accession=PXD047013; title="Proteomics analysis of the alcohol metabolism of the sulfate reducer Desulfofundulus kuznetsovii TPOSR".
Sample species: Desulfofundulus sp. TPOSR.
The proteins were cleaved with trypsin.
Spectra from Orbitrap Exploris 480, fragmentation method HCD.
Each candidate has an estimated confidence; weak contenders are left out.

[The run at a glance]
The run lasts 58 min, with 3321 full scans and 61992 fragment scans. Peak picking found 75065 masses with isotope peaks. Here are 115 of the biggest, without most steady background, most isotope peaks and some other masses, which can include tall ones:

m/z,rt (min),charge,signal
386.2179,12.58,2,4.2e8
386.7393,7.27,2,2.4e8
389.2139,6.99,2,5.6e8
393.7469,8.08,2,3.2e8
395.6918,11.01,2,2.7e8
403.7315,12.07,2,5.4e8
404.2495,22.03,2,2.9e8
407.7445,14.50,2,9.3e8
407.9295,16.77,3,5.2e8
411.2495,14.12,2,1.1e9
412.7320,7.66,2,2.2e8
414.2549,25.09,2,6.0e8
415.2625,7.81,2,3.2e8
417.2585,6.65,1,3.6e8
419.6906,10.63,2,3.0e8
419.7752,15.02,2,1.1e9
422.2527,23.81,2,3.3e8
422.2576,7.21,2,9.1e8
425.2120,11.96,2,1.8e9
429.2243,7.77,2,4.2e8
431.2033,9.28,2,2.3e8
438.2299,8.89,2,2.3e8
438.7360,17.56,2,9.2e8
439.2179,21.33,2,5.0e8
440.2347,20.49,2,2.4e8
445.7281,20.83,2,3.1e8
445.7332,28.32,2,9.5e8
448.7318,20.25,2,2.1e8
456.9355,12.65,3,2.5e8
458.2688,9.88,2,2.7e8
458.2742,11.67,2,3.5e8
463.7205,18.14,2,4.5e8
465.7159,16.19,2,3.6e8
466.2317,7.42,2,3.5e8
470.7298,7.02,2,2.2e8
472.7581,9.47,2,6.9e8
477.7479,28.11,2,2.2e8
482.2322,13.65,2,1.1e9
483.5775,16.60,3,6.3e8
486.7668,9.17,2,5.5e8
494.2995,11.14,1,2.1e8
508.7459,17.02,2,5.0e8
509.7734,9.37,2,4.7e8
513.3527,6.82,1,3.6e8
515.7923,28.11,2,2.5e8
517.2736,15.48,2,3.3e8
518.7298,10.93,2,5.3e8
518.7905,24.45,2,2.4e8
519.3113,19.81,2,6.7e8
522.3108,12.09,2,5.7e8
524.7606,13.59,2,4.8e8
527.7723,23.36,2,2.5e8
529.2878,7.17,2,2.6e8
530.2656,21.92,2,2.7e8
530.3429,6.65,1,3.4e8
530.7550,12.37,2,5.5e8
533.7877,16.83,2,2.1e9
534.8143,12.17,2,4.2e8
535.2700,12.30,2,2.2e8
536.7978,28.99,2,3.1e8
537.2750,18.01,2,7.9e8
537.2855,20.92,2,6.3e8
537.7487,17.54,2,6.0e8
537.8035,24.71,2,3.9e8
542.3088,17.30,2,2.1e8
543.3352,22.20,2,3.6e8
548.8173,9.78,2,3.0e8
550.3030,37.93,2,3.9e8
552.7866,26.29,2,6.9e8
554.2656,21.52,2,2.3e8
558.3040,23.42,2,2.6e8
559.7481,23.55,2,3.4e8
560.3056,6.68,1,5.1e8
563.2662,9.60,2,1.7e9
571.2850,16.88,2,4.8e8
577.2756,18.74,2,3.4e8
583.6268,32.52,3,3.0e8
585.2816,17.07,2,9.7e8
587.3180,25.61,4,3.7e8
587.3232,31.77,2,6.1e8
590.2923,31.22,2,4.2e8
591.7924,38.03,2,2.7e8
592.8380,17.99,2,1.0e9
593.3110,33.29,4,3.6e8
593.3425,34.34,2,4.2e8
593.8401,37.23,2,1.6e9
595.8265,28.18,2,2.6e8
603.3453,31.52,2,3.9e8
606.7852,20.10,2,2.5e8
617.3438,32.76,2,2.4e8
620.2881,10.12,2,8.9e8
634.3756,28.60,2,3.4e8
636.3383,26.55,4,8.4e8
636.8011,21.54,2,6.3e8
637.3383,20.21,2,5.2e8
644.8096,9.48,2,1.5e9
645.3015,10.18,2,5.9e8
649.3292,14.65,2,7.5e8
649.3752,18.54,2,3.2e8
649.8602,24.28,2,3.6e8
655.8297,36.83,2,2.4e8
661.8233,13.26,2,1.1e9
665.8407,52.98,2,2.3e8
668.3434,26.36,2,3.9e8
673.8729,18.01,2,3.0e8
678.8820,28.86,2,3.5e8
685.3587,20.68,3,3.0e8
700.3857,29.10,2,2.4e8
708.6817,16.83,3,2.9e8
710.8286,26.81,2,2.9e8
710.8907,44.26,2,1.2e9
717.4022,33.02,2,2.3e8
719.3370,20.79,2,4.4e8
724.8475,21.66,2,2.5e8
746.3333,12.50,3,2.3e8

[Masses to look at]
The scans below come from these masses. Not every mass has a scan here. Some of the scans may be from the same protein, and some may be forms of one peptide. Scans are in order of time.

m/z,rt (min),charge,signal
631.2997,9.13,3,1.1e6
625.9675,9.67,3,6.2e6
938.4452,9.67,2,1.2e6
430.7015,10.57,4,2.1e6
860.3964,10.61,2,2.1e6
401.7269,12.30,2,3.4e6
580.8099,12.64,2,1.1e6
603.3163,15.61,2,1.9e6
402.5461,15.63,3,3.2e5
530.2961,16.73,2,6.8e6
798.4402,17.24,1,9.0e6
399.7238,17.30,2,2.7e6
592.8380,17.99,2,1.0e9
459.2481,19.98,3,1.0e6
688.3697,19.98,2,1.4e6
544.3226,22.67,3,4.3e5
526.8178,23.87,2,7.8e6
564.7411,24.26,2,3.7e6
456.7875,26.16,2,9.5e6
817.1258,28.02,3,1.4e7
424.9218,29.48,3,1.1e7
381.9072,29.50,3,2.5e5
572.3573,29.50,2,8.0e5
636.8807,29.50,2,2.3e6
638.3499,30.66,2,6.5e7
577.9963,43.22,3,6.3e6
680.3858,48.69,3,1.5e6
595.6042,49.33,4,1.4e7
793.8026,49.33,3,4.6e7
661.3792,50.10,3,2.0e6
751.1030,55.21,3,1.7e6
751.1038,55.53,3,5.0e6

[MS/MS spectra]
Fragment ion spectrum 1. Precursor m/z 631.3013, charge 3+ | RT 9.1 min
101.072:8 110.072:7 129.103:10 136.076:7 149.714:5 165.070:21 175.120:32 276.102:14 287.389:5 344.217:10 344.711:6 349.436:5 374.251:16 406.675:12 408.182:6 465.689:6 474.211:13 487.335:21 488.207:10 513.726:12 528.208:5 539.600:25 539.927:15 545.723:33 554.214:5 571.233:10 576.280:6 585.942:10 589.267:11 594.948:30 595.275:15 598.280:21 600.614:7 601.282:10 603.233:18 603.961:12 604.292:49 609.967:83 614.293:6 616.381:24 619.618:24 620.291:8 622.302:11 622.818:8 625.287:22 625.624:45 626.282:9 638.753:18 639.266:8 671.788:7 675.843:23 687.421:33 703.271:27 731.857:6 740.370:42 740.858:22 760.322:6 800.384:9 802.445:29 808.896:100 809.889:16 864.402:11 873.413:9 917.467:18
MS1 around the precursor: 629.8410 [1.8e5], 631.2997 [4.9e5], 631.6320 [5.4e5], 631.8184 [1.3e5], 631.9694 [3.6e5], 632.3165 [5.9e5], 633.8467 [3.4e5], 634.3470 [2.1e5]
Explained peaks: imm(Q) (101.072), imm(H) (110.072), imm(Y) (136.076), y1 (175.120), b2 (276.102), y6++ (344.217), y3 (374.251), b6++ (406.675), y4 (487.335), b7++ (488.207), y13+++ (539.600), b8++ (545.723), y10-NH3++ (589.267), b9++ (603.233), p-CH4SO+++ (609.967), y5 (616.381), p-H2O+++ (625.287), p-NH3+++ (625.624), b10++ (638.753), y11++ (675.843), y6 (687.421), b11++ (703.271), y12-NH3++ (731.857), y12++ (740.370), y13-NH3++ (800.384), y7 (802.445), y13++ (808.896), y14-NH3++ (864.402), y8 (917.467)
Potential peptides:
1) M(ox)QHERNYDDAELAKR (99%)

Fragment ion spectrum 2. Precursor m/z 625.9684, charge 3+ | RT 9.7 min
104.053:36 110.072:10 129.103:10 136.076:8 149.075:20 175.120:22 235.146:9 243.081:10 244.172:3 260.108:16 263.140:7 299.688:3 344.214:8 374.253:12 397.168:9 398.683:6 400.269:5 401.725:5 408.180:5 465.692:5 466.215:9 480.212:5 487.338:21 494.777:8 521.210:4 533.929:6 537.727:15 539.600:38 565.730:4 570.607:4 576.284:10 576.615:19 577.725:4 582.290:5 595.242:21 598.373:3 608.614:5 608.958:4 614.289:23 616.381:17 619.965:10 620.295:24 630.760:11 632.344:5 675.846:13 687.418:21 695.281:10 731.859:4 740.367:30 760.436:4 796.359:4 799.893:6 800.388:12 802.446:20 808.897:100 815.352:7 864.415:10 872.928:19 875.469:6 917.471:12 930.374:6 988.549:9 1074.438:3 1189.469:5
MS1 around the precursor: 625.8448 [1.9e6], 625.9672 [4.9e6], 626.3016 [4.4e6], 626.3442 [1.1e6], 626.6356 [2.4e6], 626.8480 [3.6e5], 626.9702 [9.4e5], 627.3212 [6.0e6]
Against scan 1, the neutral mass is about 16.00 Da lighter. Shared peaks include scan 1's y6, y6++, y7, y8, y11++, y12++, y13++ and y13+++. Moved by the same mass, divided by the ion's charge: that scan's b2 to 260.108, b6++ to 398.683, b7++ to 480.212, b8++ to 537.727, b9++ to 595.242.
Explained peaks: imm(M) (104.053), imm(H) (110.072), imm(Y) (136.076), y1 (175.120), b2-NH3 (243.081), y4++ (244.172), b2 (260.108), y5-H2O++ (299.688), y6++ (344.214), y3 (374.253), b3 (397.168), b6++ (398.683), y7++ (401.725), b7++ (480.212), y4 (487.338), b8++ (537.727), y13+++ (539.600), y14+++ (582.290), b9++ (595.242), y5-H2O (598.373), y5 (616.381), p-H2O+++ (619.965), p-NH3+++ (620.295), b10++ (630.760), y11++ (675.846), y6 (687.418), b11++ (695.281), y12-NH3++ (731.859), y12++ (740.367), b6 (796.359), y13-H2O++ (799.893), y13-NH3++ (800.388), y7 (802.446), y13++ (808.897), y14-NH3++ (864.415), y14++ (872.928), y8 (917.471), b8 (1074.438), b9 (1189.469)
Potential peptides:
1) MQHERNYDDAELAKR (99%)

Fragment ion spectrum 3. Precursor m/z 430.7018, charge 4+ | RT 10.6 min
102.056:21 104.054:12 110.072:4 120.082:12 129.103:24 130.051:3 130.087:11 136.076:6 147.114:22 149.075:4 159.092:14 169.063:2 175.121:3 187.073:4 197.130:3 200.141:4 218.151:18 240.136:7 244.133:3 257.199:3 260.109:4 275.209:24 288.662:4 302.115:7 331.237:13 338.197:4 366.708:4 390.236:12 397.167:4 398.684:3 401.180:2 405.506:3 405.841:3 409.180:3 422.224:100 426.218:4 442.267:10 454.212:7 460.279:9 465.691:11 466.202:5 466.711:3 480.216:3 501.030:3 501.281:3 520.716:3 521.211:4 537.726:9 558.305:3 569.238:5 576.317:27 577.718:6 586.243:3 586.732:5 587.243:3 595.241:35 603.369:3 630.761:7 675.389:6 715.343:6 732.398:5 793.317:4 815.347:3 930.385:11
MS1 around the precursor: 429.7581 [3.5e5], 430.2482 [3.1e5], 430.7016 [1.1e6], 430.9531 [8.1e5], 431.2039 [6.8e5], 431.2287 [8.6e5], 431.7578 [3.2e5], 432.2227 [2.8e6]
Relative to scan 2, this peptide measures about 156.11 Da lighter. Shared peaks include scan 2's b2, b3, b6++, b7++, b8++, b9++ and b10++. Moved by the same mass: scan 2's y3 to 218.151 (y2 here), y4 to 331.237 (y3 here), y5 to 460.279 (y4 here).
Explained peaks: imm(E) (102.056), imm(M) (104.054), imm(H) (110.072), y1-H2O (129.103), y1-NH3 (130.087), imm(Y) (136.076), y1 (147.114), y2-H2O (200.141), y2 (218.151), b2 (260.109), y3 (331.237), b3 (397.167), b6++ (398.684), y4-H2O (442.267), y8-NH3++ (454.212), y4 (460.279), b7++ (480.216), b8++ (537.726), b9-H2O++ (586.243), b9-NH3++ (586.732), b9++ (595.241), b10++ (630.761)
Potential peptides:
1) MQHERNYDDAELAK (99%)

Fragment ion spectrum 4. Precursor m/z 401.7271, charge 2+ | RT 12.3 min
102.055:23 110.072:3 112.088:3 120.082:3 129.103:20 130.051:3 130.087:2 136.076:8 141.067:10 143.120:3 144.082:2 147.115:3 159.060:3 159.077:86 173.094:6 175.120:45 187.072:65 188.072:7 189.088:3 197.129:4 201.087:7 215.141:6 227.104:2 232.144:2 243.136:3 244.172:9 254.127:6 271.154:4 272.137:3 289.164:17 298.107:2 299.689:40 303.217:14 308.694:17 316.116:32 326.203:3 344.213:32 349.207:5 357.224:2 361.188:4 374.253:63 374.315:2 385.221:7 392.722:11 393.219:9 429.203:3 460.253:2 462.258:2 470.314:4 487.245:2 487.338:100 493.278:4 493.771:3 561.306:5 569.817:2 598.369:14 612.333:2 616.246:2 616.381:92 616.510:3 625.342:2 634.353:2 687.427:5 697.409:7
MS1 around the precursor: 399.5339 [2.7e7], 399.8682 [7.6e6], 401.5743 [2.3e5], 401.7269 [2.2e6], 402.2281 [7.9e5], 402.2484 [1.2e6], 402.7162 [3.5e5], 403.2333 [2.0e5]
Relative to scan 2, the neutral mass is about 1073.44 Da lighter. Recurring here: that scan's y1, y3, y4, y4++, y5 and y6++.
Explained peaks: imm(E) (102.055), imm(R-NH3) (112.088), a2 (159.077), int. AE-CO (173.094), y1 (175.120), b2 (187.072), int. AE (201.087), int. EL-CO (215.141), int. EL (243.136), y4++ (244.172), b3-H2O (298.107), y5-H2O++ (299.689), y2 (303.217), y5++ (308.694), b3 (316.116), y6++ (344.213), y3-NH3 (357.224), y3 (374.253), p-H2O++ (392.722), b4 (429.203), y4-NH3 (470.314), y4 (487.338), y5-H2O (598.369), y5 (616.381)
Potential peptides:
1) DAELAKR (99%)

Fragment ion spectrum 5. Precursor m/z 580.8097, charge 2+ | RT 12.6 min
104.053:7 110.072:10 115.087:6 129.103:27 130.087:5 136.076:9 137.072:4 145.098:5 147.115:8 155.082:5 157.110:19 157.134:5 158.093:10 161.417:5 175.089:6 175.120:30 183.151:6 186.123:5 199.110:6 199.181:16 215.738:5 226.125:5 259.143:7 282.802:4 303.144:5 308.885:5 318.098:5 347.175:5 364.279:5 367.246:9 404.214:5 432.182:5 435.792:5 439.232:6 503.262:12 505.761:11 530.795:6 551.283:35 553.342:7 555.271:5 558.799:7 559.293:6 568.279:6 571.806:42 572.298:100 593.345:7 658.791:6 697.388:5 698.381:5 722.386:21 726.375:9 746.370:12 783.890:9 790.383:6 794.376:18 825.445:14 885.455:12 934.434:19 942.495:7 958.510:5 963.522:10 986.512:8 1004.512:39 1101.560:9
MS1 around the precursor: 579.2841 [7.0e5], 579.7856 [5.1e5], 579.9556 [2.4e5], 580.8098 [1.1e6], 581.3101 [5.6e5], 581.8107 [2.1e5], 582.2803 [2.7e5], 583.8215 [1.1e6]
Explained peaks: imm(Y) (136.076), y1-H2O (157.110), y1-NH3 (158.093), y1 (175.120), y2-NH3 (259.143), b3 (367.246), y3 (439.232), y4 (568.279), p-H2O++ (571.806), p-NH3++ (572.298), b5 (593.345), b6 (722.386), y6 (794.376), b7 (885.455), a8 (958.510), b8 (986.512), y8 (1004.512)
Potential peptides:
1) RPIPEEYTR (99%)

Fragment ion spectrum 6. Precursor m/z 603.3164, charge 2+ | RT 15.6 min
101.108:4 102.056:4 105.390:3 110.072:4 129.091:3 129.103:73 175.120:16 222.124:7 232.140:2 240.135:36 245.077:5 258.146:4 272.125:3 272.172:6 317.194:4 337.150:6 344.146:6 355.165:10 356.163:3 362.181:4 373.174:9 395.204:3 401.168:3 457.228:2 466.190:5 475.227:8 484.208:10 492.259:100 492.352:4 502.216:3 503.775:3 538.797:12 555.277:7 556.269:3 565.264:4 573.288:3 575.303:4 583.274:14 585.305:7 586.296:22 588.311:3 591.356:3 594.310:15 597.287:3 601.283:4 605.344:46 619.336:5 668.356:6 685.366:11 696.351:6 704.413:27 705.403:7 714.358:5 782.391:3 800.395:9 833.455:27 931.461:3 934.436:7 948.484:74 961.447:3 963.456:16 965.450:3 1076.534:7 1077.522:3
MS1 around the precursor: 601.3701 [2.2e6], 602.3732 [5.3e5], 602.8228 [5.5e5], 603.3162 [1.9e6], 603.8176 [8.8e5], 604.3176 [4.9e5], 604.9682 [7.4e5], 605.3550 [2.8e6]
Explained peaks: imm(K) (101.108), a1 (102.056), y1 (175.120), y2 (232.140), b2-H2O (240.135), int. DE (245.077), b2 (258.146), int. DEV (344.146), b3-H2O (355.165), b3 (373.174), y3 (395.204), y4-NH3 (475.227), b4-H2O (484.208), y4 (492.259), b4 (502.216), y9++ (538.797), a5 (573.288), b5-H2O (583.274), y5-NH3 (588.311), p-H2O++ (594.310), b5 (601.283), y5 (605.344), y6 (704.413), y7 (833.455), y8-NH3 (931.461), y8 (948.484)
Potential peptides:
1) EKDEVIPYGR (99%)

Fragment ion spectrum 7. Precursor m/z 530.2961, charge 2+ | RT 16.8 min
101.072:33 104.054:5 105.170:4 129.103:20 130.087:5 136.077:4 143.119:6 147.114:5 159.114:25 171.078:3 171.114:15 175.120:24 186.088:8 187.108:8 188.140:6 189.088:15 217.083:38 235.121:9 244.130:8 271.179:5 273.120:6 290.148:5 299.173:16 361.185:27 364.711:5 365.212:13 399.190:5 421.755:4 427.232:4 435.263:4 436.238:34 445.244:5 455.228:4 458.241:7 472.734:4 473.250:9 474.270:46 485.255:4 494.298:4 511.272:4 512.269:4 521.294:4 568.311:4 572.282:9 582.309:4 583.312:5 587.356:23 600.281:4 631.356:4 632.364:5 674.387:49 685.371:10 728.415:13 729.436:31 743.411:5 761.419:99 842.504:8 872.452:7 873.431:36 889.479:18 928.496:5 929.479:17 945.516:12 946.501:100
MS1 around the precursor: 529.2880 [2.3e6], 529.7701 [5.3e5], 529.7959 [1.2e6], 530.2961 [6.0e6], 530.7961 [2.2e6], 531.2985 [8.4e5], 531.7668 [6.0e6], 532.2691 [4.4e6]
Explained peaks: imm(Q) (101.072), a2 (143.119), b2 (171.114), y1 (175.120), int. GQ (186.088), a3 (271.179), y2-NH3 (273.120), y2 (290.148), b3 (299.173), y3 (361.185), y8-H2O++ (436.238), y8++ (445.244), b5-H2O (455.228), y4 (474.270), p-H2O++ (521.294), b6-H2O (568.311), y5 (587.356), y6 (674.387), y7-H2O (743.411), y7 (761.419), y8-NH3 (872.452), y8 (889.479), y9-H2O (928.496), y9-NH3 (929.479), y9 (946.501)
Potential peptides:
1) IGQSSIIADR (99%)

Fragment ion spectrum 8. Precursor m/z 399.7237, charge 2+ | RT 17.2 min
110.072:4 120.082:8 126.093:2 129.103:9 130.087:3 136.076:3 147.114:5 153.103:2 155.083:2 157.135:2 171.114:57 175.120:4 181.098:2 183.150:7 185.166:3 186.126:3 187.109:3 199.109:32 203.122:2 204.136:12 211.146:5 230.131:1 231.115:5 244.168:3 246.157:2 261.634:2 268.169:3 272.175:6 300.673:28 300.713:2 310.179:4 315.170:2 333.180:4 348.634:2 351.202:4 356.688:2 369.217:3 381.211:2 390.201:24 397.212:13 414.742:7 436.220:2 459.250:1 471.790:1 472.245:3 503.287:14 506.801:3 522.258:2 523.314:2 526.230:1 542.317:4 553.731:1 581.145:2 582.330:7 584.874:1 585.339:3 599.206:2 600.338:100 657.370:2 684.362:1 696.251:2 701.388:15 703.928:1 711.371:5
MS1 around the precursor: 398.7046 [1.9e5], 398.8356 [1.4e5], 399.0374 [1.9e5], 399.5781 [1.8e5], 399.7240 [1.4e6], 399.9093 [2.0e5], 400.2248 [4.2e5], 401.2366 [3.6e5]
Explained peaks: y1-H2O (129.103), y1-NH3 (130.087), y1 (147.114), a2 (171.114), b2-H2O (181.098), int. PL-CO (183.150), y2-H2O (186.126), y2-NH3 (187.109), b2 (199.109), y2 (204.136), int. PL (211.146), a3 (268.169), y6++ (300.673), y3-H2O (315.170), y3 (333.180), int. TPLG (369.217), y4 (390.201), int. PLGE (397.212), y5 (503.287), y6-H2O (582.330), y6 (600.338), y7-NH3 (684.362), y7 (701.388)
Potential peptides:
1) PTPLGEGK (99%)

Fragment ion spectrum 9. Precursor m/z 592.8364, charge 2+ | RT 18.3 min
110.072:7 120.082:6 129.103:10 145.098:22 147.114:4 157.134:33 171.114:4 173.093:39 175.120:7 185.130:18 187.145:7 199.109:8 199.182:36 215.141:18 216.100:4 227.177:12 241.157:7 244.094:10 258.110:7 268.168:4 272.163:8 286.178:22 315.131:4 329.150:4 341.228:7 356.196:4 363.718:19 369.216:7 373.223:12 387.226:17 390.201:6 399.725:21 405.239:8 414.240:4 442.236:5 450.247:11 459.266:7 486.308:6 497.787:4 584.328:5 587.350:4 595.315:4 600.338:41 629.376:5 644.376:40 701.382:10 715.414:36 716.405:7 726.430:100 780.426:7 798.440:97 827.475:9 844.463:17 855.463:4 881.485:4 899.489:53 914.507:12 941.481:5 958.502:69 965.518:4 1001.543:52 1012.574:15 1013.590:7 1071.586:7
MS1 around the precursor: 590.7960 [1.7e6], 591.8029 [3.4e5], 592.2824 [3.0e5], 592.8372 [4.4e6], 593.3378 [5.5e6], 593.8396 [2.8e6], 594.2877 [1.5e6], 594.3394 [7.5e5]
Relative to scan 8, this peptide measures about 386.23 Da heavier. The peaks in common include that scan's y1, y4, y6 and y7.
Explained peaks: y1-H2O (129.103), a2 (145.098), y1 (147.114), b2 (173.093), int. GEG (244.094), b3-H2O (268.168), b3 (286.178), b4-H2O (369.216), b4 (387.226), y4 (390.201), y8++ (399.725), y9++ (450.247), y10-H2O++ (497.787), int. PTPLGE (595.315), y6 (600.338), y7 (701.382), y8-H2O (780.426), y8 (798.440), y9-H2O (881.485), y9 (899.489), y10 (1012.574)
Potential peptides:
1) TAITPTPLGEGK (99%)

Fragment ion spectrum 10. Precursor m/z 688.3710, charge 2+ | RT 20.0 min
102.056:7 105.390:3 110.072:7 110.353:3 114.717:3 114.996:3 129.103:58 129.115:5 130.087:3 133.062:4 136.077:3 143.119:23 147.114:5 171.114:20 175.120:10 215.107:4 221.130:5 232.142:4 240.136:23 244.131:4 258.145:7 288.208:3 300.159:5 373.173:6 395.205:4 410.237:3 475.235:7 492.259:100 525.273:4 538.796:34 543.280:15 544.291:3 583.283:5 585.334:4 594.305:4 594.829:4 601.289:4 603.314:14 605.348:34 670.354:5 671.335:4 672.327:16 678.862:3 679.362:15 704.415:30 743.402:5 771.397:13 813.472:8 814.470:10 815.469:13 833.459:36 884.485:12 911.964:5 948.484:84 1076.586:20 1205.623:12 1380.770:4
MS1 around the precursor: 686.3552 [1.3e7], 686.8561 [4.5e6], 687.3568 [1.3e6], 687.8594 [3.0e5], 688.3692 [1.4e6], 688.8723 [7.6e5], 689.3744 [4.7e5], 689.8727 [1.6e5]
Relative to scan 6, this peptide measures about 170.11 Da heavier. The peaks in common include scan 6's y2, y3, y4, y5, y6, y7, y8 and y9++. Moved by the same mass: that scan's b3 to 543.280 (b5 here), b4 to 672.327 (b6 here), b5 to 771.397 (b7 here).
Explained peaks: imm(E) (102.056), imm(R) (129.115), imm(Y) (136.077), a2 (143.119), b2 (171.114), y1 (175.120), y2 (232.142), int. EK-H2O (240.136), int. KD (244.131), int. EK (258.145), b3 (300.159), int. EKD (373.173), y3 (395.205), b4-H2O (410.237), y4-NH3 (475.235), y4 (492.259), b5-H2O (525.273), y9++ (538.796), b5 (543.280), y10-H2O++ (594.305), y10++ (603.314), y5 (605.348), b6 (672.327), p-H2O++ (679.362), y6 (704.415), a7 (743.402), b7 (771.397), y7 (833.459), b8 (884.485), y8 (948.484), y9 (1076.586), y10 (1205.623)
Potential peptides:
1) GLEKDEVIPYGR (99%)

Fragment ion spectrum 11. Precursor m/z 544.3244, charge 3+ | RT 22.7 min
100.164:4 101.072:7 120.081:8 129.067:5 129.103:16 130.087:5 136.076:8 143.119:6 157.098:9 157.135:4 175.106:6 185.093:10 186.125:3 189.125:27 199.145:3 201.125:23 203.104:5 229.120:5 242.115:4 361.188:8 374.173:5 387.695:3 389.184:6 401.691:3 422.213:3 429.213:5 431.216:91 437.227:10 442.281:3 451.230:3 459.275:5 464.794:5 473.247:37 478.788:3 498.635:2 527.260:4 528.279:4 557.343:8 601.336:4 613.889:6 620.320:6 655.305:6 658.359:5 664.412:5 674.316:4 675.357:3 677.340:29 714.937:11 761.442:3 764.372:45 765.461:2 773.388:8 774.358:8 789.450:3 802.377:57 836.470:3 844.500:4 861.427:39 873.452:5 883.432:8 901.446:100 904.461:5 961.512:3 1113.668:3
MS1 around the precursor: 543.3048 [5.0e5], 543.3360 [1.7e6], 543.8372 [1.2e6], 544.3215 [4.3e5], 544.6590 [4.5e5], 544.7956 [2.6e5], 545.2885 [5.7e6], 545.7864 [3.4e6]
Explained peaks: y1-H2O (129.103), y1-NH3 (130.087), a2 (175.106), b2-H2O (185.093), y2-H2O (186.125), b2 (203.104), y11++ (557.343), y12++ (613.889), y13++ (664.412), y14++ (714.937), y15++ (765.461), y8 (844.500)
Potential peptides:
1) TTTTIGLVEGLGKRGK (90%)

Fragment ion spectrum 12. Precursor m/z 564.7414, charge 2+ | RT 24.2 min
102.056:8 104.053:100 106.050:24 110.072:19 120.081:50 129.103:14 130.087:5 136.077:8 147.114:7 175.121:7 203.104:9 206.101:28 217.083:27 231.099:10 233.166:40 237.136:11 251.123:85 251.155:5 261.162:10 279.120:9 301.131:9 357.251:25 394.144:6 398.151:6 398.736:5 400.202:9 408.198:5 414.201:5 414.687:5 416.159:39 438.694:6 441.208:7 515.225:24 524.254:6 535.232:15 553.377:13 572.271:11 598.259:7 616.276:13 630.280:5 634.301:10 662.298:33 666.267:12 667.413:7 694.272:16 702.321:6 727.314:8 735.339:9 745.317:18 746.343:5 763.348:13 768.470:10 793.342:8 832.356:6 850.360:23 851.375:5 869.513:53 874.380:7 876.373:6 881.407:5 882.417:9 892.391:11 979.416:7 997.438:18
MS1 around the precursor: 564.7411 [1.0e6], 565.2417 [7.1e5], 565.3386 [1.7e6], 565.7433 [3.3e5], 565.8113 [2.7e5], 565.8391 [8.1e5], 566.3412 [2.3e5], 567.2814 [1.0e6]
Explained peaks: imm(E) (102.056), imm(M) (104.053), y1 (106.050), imm(H) (110.072), imm(F) (120.081), imm(Y) (136.077), int. TE-CO (203.104), y2-H2O (217.083), int. TE (231.099), int. HV (237.136), a2 (251.123), b2 (279.120), int. YH (301.131), b3 (394.144), int. YHV (400.202), int. DYH (416.159), b7-H2O++ (438.694), y5 (572.271), b5 (694.272), y6 (735.339), b6 (793.342), y7-H2O (832.356), y7 (850.360), b7-H2O (876.373), y8-H2O (979.416), y8 (997.438)
Potential peptides:
1) MFDYHVTES (99%)

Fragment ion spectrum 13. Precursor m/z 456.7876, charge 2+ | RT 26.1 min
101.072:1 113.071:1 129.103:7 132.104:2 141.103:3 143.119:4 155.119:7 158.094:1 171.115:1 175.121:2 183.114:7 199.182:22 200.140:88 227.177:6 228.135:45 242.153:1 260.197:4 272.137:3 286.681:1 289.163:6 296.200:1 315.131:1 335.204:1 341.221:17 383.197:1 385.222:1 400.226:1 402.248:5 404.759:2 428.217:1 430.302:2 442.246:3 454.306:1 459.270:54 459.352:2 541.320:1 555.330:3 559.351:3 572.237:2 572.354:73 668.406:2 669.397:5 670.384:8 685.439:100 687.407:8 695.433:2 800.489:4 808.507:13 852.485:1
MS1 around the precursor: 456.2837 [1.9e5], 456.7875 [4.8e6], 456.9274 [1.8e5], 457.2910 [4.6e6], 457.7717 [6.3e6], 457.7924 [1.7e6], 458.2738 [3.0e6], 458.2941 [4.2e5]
Explained peaks: int. IG-CO (143.119), y1-NH3 (158.094), int. IG (171.115), y1 (175.121), int. II-CO (199.182), a2 (200.140), int. II (227.177), b2 (228.135), y3-NH3 (272.137), y6++ (286.681), y3 (289.163), b3 (341.221), y4-NH3 (385.222), y4 (402.248), y5-NH3 (442.246), b4 (454.306), y5 (459.270), y6-NH3 (555.330), y6 (572.354), y7 (685.439)
Potential peptides:
1) NIIIGIGGR (99%)

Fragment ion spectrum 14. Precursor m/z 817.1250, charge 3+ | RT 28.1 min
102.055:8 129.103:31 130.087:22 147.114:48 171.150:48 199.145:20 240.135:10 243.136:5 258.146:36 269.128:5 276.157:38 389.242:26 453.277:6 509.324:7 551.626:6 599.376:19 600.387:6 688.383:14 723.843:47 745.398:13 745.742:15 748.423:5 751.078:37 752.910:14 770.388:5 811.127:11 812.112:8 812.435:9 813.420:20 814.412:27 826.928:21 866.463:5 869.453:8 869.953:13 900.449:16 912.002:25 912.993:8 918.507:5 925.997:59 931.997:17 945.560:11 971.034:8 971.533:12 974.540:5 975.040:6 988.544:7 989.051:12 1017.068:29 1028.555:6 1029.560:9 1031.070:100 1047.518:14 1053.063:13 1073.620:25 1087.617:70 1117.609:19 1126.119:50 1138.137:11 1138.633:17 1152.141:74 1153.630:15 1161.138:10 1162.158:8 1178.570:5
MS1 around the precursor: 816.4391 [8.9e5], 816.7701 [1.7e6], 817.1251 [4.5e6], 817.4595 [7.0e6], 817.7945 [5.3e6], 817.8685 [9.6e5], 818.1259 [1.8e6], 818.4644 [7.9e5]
Explained peaks: imm(E) (102.055), y1-H2O (129.103), y1-NH3 (130.087), y1 (147.114), a2 (171.150), b2 (199.145), int. LE (243.136), y2-H2O (258.146), y2 (276.157), y3 (389.242), int. PLLE (453.277), b5 (509.324), y5 (599.376), y11++ (688.383), y19+++ (751.078), y12++ (752.910), p-H2O+++ (811.127), b14++ (812.435), b15++ (869.453), b15++ M+1 (869.953), b16++ (925.997), b9 (945.560), y16++ (971.034), y16++ M+1 (971.533), b17++ (974.540), b17++ M+1 (975.040), b18++ (1031.070), b19++ (1087.617), y19-NH3++ (1117.609), y19++ (1126.119), b20++ (1152.141)
Potential peptides:
1) VVPGRPIPEEYTRENLPLLEK (99%)

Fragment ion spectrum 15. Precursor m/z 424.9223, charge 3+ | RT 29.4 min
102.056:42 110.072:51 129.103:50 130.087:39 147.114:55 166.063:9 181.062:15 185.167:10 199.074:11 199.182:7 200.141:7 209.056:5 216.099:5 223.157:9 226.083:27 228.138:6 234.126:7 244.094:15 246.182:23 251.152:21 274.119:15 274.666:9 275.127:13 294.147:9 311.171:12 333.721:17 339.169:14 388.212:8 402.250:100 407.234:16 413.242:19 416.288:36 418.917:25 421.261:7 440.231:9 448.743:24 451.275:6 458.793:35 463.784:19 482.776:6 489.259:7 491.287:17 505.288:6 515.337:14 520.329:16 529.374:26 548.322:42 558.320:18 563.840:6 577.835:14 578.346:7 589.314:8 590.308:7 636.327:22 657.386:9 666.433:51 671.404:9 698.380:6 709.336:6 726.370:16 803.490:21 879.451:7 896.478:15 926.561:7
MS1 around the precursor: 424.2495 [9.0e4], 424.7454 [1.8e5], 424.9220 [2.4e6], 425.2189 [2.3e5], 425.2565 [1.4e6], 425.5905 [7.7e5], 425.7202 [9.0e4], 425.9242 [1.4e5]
Explained peaks: a1 (102.056), imm(H) (110.072), y1-H2O (129.103), y1-NH3 (130.087), y1 (147.114), int. NL-CO (200.141), a2 (216.099), int. IH-CO (223.157), b2-H2O (226.083), int. NL (228.138), b2 (244.094), y2 (246.182), int. IH (251.152), int. HH (275.127), y6++ (333.721), b3-H2O (339.169), int. IHH (388.212), y7++ (402.250), y4 (416.288), p-H2O+++ (418.917), int. HIGI (421.261), b8-H2O++ (448.743), y8++ (458.793), b9-H2O++ (505.288), y9++ (515.337), y5 (529.374), y10-NH3++ (563.840), b5-H2O (589.314), y6 (666.433), b6-H2O (726.370), y7 (803.490), b8-H2O (896.478)
Potential peptides:
1) ENLIHHIGIVK (99%)

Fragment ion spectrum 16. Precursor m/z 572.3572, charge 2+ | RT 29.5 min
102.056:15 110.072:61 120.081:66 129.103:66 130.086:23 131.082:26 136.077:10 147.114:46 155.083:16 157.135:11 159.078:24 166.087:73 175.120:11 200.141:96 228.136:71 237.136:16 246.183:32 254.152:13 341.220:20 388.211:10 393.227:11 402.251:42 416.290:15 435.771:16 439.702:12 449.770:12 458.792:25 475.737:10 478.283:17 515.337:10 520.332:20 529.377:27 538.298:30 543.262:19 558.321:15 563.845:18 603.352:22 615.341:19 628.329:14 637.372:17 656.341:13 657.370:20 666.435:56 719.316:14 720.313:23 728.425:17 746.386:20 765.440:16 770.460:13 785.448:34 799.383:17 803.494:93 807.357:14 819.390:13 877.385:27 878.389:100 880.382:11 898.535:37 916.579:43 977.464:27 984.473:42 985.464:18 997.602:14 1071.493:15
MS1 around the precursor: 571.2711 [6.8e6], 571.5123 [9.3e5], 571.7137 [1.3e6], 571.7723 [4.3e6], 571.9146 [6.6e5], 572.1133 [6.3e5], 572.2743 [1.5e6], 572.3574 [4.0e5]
Relative to scan 15, this peptide measures about 129.05 Da lighter. The two peak together, so the shorter may have broken off the longer in the ion source. Recurring here: scan 15's y2, y4, y5, y6, y7, y7++, y8++ and y9++.
Explained peaks: imm(H) (110.072), y1-H2O (129.103), y1-NH3 (130.086), y1 (147.114), a2 (200.141), b2 (228.136), y2 (246.183), b3 (341.220), int. IHH (388.211), b7++ (393.227), y7++ (402.251), y4 (416.290), b8++ (449.770), y8++ (458.792), b4 (478.283), y9++ (515.337), y5 (529.377), p-NH3++ (563.845), b5 (615.341), y6 (666.435), b6 (728.425), b7 (785.448), y7 (803.494), b8 (898.535), y8 (916.579), b9 (997.602)
Potential peptides:
1) NLIHHIGIVK (99%)

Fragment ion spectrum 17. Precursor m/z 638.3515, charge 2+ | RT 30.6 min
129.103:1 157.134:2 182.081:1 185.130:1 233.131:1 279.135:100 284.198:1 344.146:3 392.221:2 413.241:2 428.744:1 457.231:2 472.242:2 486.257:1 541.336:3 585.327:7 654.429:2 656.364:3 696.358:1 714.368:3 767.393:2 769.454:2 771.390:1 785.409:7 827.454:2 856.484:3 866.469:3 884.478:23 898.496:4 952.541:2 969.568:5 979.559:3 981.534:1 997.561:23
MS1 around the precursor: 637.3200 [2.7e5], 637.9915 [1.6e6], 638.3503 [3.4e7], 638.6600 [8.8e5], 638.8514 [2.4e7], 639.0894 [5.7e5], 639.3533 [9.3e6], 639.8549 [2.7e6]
Explained peaks: y1 (182.081), y2 (279.135), b3 (284.198), int. DEV (344.146), y3 (392.221), b4 (413.241), int. DEVI (457.231), int. KDEV (472.242), int. LEKD (486.257), b5 (541.336), b6 (656.364), b7-H2O (767.393), b7 (785.409), a8 (856.484), b8-H2O (866.469), b8 (884.478), a9 (969.568), b9-H2O (979.559), b9 (997.561)
Potential peptides:
1) LGLEKDEVIPY (99%)

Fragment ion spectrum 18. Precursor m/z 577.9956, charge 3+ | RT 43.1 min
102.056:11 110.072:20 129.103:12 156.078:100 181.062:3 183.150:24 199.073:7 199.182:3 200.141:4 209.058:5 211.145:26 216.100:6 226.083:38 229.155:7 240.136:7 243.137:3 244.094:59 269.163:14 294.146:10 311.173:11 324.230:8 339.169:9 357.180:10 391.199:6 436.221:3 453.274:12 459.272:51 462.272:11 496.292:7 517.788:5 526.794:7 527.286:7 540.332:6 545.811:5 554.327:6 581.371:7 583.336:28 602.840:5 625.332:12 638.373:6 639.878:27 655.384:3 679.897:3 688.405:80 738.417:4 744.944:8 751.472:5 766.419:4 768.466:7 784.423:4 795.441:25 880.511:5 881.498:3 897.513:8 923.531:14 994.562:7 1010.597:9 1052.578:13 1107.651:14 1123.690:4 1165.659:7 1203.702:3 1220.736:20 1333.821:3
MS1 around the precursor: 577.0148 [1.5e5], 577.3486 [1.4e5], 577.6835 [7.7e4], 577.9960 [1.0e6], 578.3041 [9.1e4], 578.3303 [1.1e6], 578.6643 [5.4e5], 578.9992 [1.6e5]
Explained peaks: a1 (102.056), imm(H) (110.072), y1 (156.078), int. LP-CO (183.150), int. LP (211.145), a2 (216.100), b2-H2O (226.083), y4-NH3++ (240.136), int. LE (243.137), b2 (244.094), y2 (269.163), int. LPL (324.230), b3-H2O (339.169), b3 (357.180), b4-H2O (436.221), int. PLLE (453.274), y12+++ (459.272), y8++ (462.272), y4 (496.292), y9-H2O++ (517.788), y9++ (526.794), b10-NH3++ (545.811), b10++ (554.327), int. PLLEK (581.371), y10++ (583.336), y5 (625.332), y11++ (639.878), y12-NH3++ (679.897), y12++ (688.405), y6 (738.417), y13++ (744.944), y7 (795.441), y8 (923.531), b9 (994.562), y9 (1052.578), b10 (1107.651), y10 (1165.659)
Potential peptides:
1) ENLPLLEKGIENLIH (99%)

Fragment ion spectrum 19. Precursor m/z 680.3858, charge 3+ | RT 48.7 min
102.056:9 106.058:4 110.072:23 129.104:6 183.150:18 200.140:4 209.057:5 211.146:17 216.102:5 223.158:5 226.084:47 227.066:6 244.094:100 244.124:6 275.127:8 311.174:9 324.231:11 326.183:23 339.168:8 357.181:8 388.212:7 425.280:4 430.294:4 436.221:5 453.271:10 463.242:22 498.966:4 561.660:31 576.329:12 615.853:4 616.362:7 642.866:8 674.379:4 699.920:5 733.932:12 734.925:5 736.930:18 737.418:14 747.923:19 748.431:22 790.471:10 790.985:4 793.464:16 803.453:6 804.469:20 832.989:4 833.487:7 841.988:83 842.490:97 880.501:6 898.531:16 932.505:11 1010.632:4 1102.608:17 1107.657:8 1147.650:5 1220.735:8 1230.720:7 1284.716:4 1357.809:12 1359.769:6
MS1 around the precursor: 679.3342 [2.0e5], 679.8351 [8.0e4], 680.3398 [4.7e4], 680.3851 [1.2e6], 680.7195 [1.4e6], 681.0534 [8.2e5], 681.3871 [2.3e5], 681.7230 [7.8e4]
Against scan 18, the neutral mass is about 307.17 Da heavier. Shared peaks include scan 18's b2, b3 and b10. Moved by the same mass: that scan's y1 to 463.242 (y4 here), y2 to 576.329 (y5 here), y4 to 803.453 (y7 here), y5 to 932.505 (y8 here), y7 to 1102.608 (y10 here).
Explained peaks: a1 (102.056), imm(H) (110.072), int. LP-CO (183.150), int. LP (211.146), a2 (216.102), b2-H2O (226.084), b2-NH3 (227.066), b2 (244.094), int. HH (275.127), int. LPL (324.231), y3 (326.183), b3-H2O (339.168), b3 (357.181), int. IHH (388.212), b4-H2O (436.221), int. PLLE (453.271), y4 (463.242), y15+++ (561.660), y5 (576.329), y11++ (615.853), p-H2O+++ (674.379), y13++ (736.930), y14++ (793.464), y7 (803.453), y15-H2O++ (832.989), y15-NH3++ (833.487), y15++ (841.988), y15++ M+1 (842.490), y16++ (898.531), y8 (932.505), y10 (1102.608), b10 (1107.657), y11 (1230.720), y12 (1359.769)
Potential peptides:
1) ENLPLLEKGIENLIHHIG (99%)

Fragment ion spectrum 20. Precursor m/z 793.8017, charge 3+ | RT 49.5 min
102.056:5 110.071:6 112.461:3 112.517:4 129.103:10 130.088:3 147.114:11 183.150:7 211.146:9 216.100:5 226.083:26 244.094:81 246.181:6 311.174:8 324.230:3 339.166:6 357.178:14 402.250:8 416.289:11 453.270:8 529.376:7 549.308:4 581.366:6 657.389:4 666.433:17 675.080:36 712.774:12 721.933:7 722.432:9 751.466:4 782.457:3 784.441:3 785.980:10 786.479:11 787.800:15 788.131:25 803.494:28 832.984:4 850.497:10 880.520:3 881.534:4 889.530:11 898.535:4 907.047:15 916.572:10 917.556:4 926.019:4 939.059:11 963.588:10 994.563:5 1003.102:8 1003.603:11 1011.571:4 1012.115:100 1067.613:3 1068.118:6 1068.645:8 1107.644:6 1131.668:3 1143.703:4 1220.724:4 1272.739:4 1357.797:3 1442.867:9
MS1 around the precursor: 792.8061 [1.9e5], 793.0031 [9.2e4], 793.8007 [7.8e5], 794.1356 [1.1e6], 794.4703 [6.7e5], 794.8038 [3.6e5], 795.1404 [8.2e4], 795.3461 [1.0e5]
Relative to scan 19, the neutral mass is about 340.25 Da heavier. Shared peaks include scan 19's b2, b3 and b10. Moved by the same mass: that scan's y3 to 666.433 (y6 here), y4 to 803.494 (y7 here), y5 to 916.572 (y8 here), y7 to 1143.703 (y10 here), y8 to 1272.739 (y11 here).
Explained peaks: a1 (102.056), imm(H) (110.071), y1-H2O (129.103), y1-NH3 (130.088), y1 (147.114), int. LP-CO (183.150), int. LP (211.146), a2 (216.100), b2-H2O (226.083), b2 (244.094), y2 (246.181), int. LPL (324.230), b3-H2O (339.166), b3 (357.178), y7++ (402.250), y4 (416.289), int. PLLE (453.270), y5 (529.376), b5-H2O (549.308), int. PLLEK (581.366), y6 (666.433), y18+++ (675.080), y19+++ (712.774), y13++ (721.933), y13++ M+1 (722.432), y14++ (785.980), y14++ M+1 (786.479), p-H2O+++ (787.800), p-NH3+++ (788.131), y7 (803.494), y15++ (850.497), y16-NH3++ (898.535), y16++ (907.047), y8 (916.572), b16++ (926.019), y17++ (963.588), b9 (994.563), y18-H2O++ (1003.102), y18-NH3++ (1003.603), y18++ (1012.115), b19++ (1067.613), b19++ M+1 (1068.118), y19++ (1068.645), b10 (1107.644), y10 (1143.703), y11 (1272.739), y13 (1442.867)
Potential peptides:
1) ENLPLLEKGIENLIHHIGIVK (99%)

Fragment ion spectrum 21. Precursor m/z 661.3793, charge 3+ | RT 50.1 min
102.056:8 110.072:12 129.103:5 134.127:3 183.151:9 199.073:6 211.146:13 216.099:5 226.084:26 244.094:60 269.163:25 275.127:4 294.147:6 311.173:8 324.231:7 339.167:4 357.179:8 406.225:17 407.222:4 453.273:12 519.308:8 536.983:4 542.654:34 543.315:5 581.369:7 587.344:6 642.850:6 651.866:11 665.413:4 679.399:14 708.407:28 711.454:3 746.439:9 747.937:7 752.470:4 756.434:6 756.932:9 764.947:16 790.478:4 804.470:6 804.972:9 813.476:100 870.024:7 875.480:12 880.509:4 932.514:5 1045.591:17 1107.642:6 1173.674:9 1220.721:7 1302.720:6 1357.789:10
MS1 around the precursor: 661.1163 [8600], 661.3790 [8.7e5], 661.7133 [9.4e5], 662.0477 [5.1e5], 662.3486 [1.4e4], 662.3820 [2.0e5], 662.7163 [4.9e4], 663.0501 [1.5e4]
Relative to scan 19, this peptide measures about 57.02 Da lighter. Shared peaks include scan 19's b2, b3 and b10. Shifted by that mass: that scan's y3 to 269.163 (y2 here), y4 to 406.225 (y3 here), y5 to 519.308 (y4 here), y7 to 746.439 (y6 here), y8 to 875.480 (y7 here).
Explained peaks: a1 (102.056), imm(H) (110.072), int. LP-CO (183.151), int. LP (211.146), a2 (216.099), b2-H2O (226.084), b2 (244.094), y2 (269.163), int. HH (275.127), int. LPL (324.231), b3-H2O (339.167), b3 (357.179), y3 (406.225), int. PLLE (453.273), y4 (519.308), y14+++ (542.654), int. PLLEK (581.369), y10++ (587.344), y11-H2O++ (642.850), y11++ (651.866), y12++ (708.407), y6 (746.439), y13-NH3++ (756.434), y13-NH3++ M+1 (756.932), y13++ (764.947), y14-H2O++ (804.470), y14-NH3++ (804.972), y14++ (813.476), y15++ (870.024), y7 (875.480), y9 (1045.591), b10 (1107.642), y10 (1173.674), y11 (1302.720)
Potential peptides:
1) ENLPLLEKGIENLIHHI (99%)

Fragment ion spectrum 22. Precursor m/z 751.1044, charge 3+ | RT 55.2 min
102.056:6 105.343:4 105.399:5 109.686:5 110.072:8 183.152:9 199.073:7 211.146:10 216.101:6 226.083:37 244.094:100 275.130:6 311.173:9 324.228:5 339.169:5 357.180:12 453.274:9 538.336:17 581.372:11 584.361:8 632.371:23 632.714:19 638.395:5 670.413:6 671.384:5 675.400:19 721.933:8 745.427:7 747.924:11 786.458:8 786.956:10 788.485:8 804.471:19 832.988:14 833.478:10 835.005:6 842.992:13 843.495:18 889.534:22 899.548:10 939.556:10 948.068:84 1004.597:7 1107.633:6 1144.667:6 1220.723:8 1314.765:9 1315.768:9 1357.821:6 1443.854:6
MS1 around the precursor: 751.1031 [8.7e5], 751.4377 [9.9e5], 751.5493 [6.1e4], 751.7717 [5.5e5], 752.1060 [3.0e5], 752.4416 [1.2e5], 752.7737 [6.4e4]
Against scan 20, this peptide measures about 128.09 Da lighter. Shared peaks include that scan's b2, b3 and b10. Shifted by that mass: scan 20's y6 to 538.336 (y5 here), y7 to 675.400 (y6 here), y8 to 788.485 (y7 here), y11 to 1144.667 (y10 here), y13 to 1314.765 (y12 here).
Explained peaks: a1 (102.056), imm(H) (110.072), int. LP-CO (183.152), int. LP (211.146), a2 (216.101), b2-H2O (226.083), b2 (244.094), int. HH (275.130), int. LPL (324.228), b3-H2O (339.169), b3 (357.180), int. PLLE (453.274), y5 (538.336), int. PLLEK (581.372), int. PLLEKG (638.395), y6 (675.400), y13++ (721.933), p-NH3+++ (745.427), y14++ (786.458), y14++ M+1 (786.956), y7 (788.485), y15++ (842.992), y15++ M+1 (843.495), y16++ (899.548), y17-NH3++ (939.556), y17++ (948.068), y18++ (1004.597), b10 (1107.633), y10 (1144.667), y12 (1314.765), y12 M+1 (1315.768)
Potential peptides:
1) ENLPLLEKGIENLIHHIGIV (99%)

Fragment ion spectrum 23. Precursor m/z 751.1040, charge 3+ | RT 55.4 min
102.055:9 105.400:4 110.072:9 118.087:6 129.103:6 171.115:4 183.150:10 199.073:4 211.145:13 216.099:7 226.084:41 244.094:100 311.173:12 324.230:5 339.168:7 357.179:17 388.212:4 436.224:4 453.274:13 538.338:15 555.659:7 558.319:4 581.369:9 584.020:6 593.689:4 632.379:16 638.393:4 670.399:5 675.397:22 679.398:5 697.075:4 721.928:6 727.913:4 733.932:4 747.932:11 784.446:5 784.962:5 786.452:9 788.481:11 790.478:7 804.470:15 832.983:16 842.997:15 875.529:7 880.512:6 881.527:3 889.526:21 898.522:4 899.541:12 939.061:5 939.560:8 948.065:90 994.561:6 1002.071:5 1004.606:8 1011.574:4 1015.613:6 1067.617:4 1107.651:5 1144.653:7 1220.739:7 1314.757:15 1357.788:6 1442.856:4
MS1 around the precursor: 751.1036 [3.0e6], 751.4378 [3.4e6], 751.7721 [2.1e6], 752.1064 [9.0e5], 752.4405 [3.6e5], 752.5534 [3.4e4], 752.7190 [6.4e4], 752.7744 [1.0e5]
Same precursor as scan 22 and at about the same time. The peaks in common include that scan's y10, y12, y13++, y14++, y15++, y16++, y17++ and y18++.
Explained peaks: a1 (102.055), imm(H) (110.072), y1 (118.087), int. GI (171.115), int. LP-CO (183.150), int. LP (211.145), a2 (216.099), b2-H2O (226.084), b2 (244.094), int. LPL (324.230), b3-H2O (339.168), b3 (357.179), int. IHH (388.212), b4-H2O (436.224), int. PLLE (453.274), y5 (538.338), int. PLLEK (581.369), y17+++ (632.379), int. PLLEKG (638.393), y6 (675.397), y13++ (721.928), y14++ (786.452), y7 (788.481), y15++ (842.997), y16++ (899.541), y17-H2O++ (939.061), y17-NH3++ (939.560), y17++ (948.065), b9 (994.561), b18-H2O++ (1002.071), y18++ (1004.606), y9 (1015.613), b19++ (1067.617), b10 (1107.651), y10 (1144.653), y12 (1314.757), y13 (1442.856)
Potential peptides:
1) ENLPLLEKGIENLIHHIGIV (99%)

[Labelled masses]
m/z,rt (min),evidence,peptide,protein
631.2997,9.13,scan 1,M(ox)QHERNYDDAELAKR,fhs
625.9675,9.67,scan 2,MQHERNYDDAELAKR,fhs
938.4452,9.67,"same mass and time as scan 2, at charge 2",MQHERNYDDAELAKR,fhs
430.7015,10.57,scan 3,MQHERNYDDAELAK,fhs
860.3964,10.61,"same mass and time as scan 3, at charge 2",MQHERNYDDAELAK,fhs
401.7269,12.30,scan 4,DAELAKR,fhs
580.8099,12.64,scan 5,RPIPEEYTR,fhs
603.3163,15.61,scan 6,EKDEVIPYGR,a variant or close relative of fhs
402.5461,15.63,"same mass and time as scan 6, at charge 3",EKDEVIPYGR,a variant or close relative of fhs
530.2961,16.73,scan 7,IGQSSIIADR,fhs
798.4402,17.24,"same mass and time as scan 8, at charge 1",PTPLGEGK,fhs
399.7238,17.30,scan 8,PTPLGEGK,fhs
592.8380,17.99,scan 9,TAITPTPLGEGK,fhs
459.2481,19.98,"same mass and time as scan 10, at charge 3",GLEKDEVIPYGR,a variant or close relative of fhs
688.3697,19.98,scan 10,GLEKDEVIPYGR,a variant or close relative of fhs
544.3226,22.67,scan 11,TTTTIGLVEGLGKRGK,fhs
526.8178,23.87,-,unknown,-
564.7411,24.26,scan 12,MFDYHVTES,fhs
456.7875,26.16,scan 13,NIIIGIGGR,fhs
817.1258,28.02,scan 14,VVPGRPIPEEYTRENLPLLEK,fhs
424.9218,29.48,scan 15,ENLIHHIGIVK,fhs
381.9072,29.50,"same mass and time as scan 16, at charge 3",NLIHHIGIVK,fhs
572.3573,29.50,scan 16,NLIHHIGIVK,fhs
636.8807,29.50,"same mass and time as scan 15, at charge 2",ENLIHHIGIVK,fhs
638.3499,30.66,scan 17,LGLEKDEVIPY,a variant or close relative of fhs
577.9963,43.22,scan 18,ENLPLLEKGIENLIH,fhs
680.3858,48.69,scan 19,ENLPLLEKGIENLIHHIG,fhs
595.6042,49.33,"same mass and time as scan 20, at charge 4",ENLPLLEKGIENLIHHIGIVK,fhs
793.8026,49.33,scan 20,ENLPLLEKGIENLIHHIGIVK,fhs
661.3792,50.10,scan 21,ENLPLLEKGIENLIHHI,fhs
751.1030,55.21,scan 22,ENLPLLEKGIENLIHHIGIV,fhs
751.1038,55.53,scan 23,ENLPLLEKGIENLIHHIGIV,fhs

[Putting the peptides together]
- Scans 1, 2, 3, 4, 5, 6, 7, 8, 9, 10, 11, 12, 13, 14, 15, 16, 17, 18, 19, 20, 21, 22 and 23: 21 peptides of Formate--tetrahydrofolate ligase (fhs, A0A1M6DXT7, Desulfofundulus thermosubterraneus) or of its close relatives.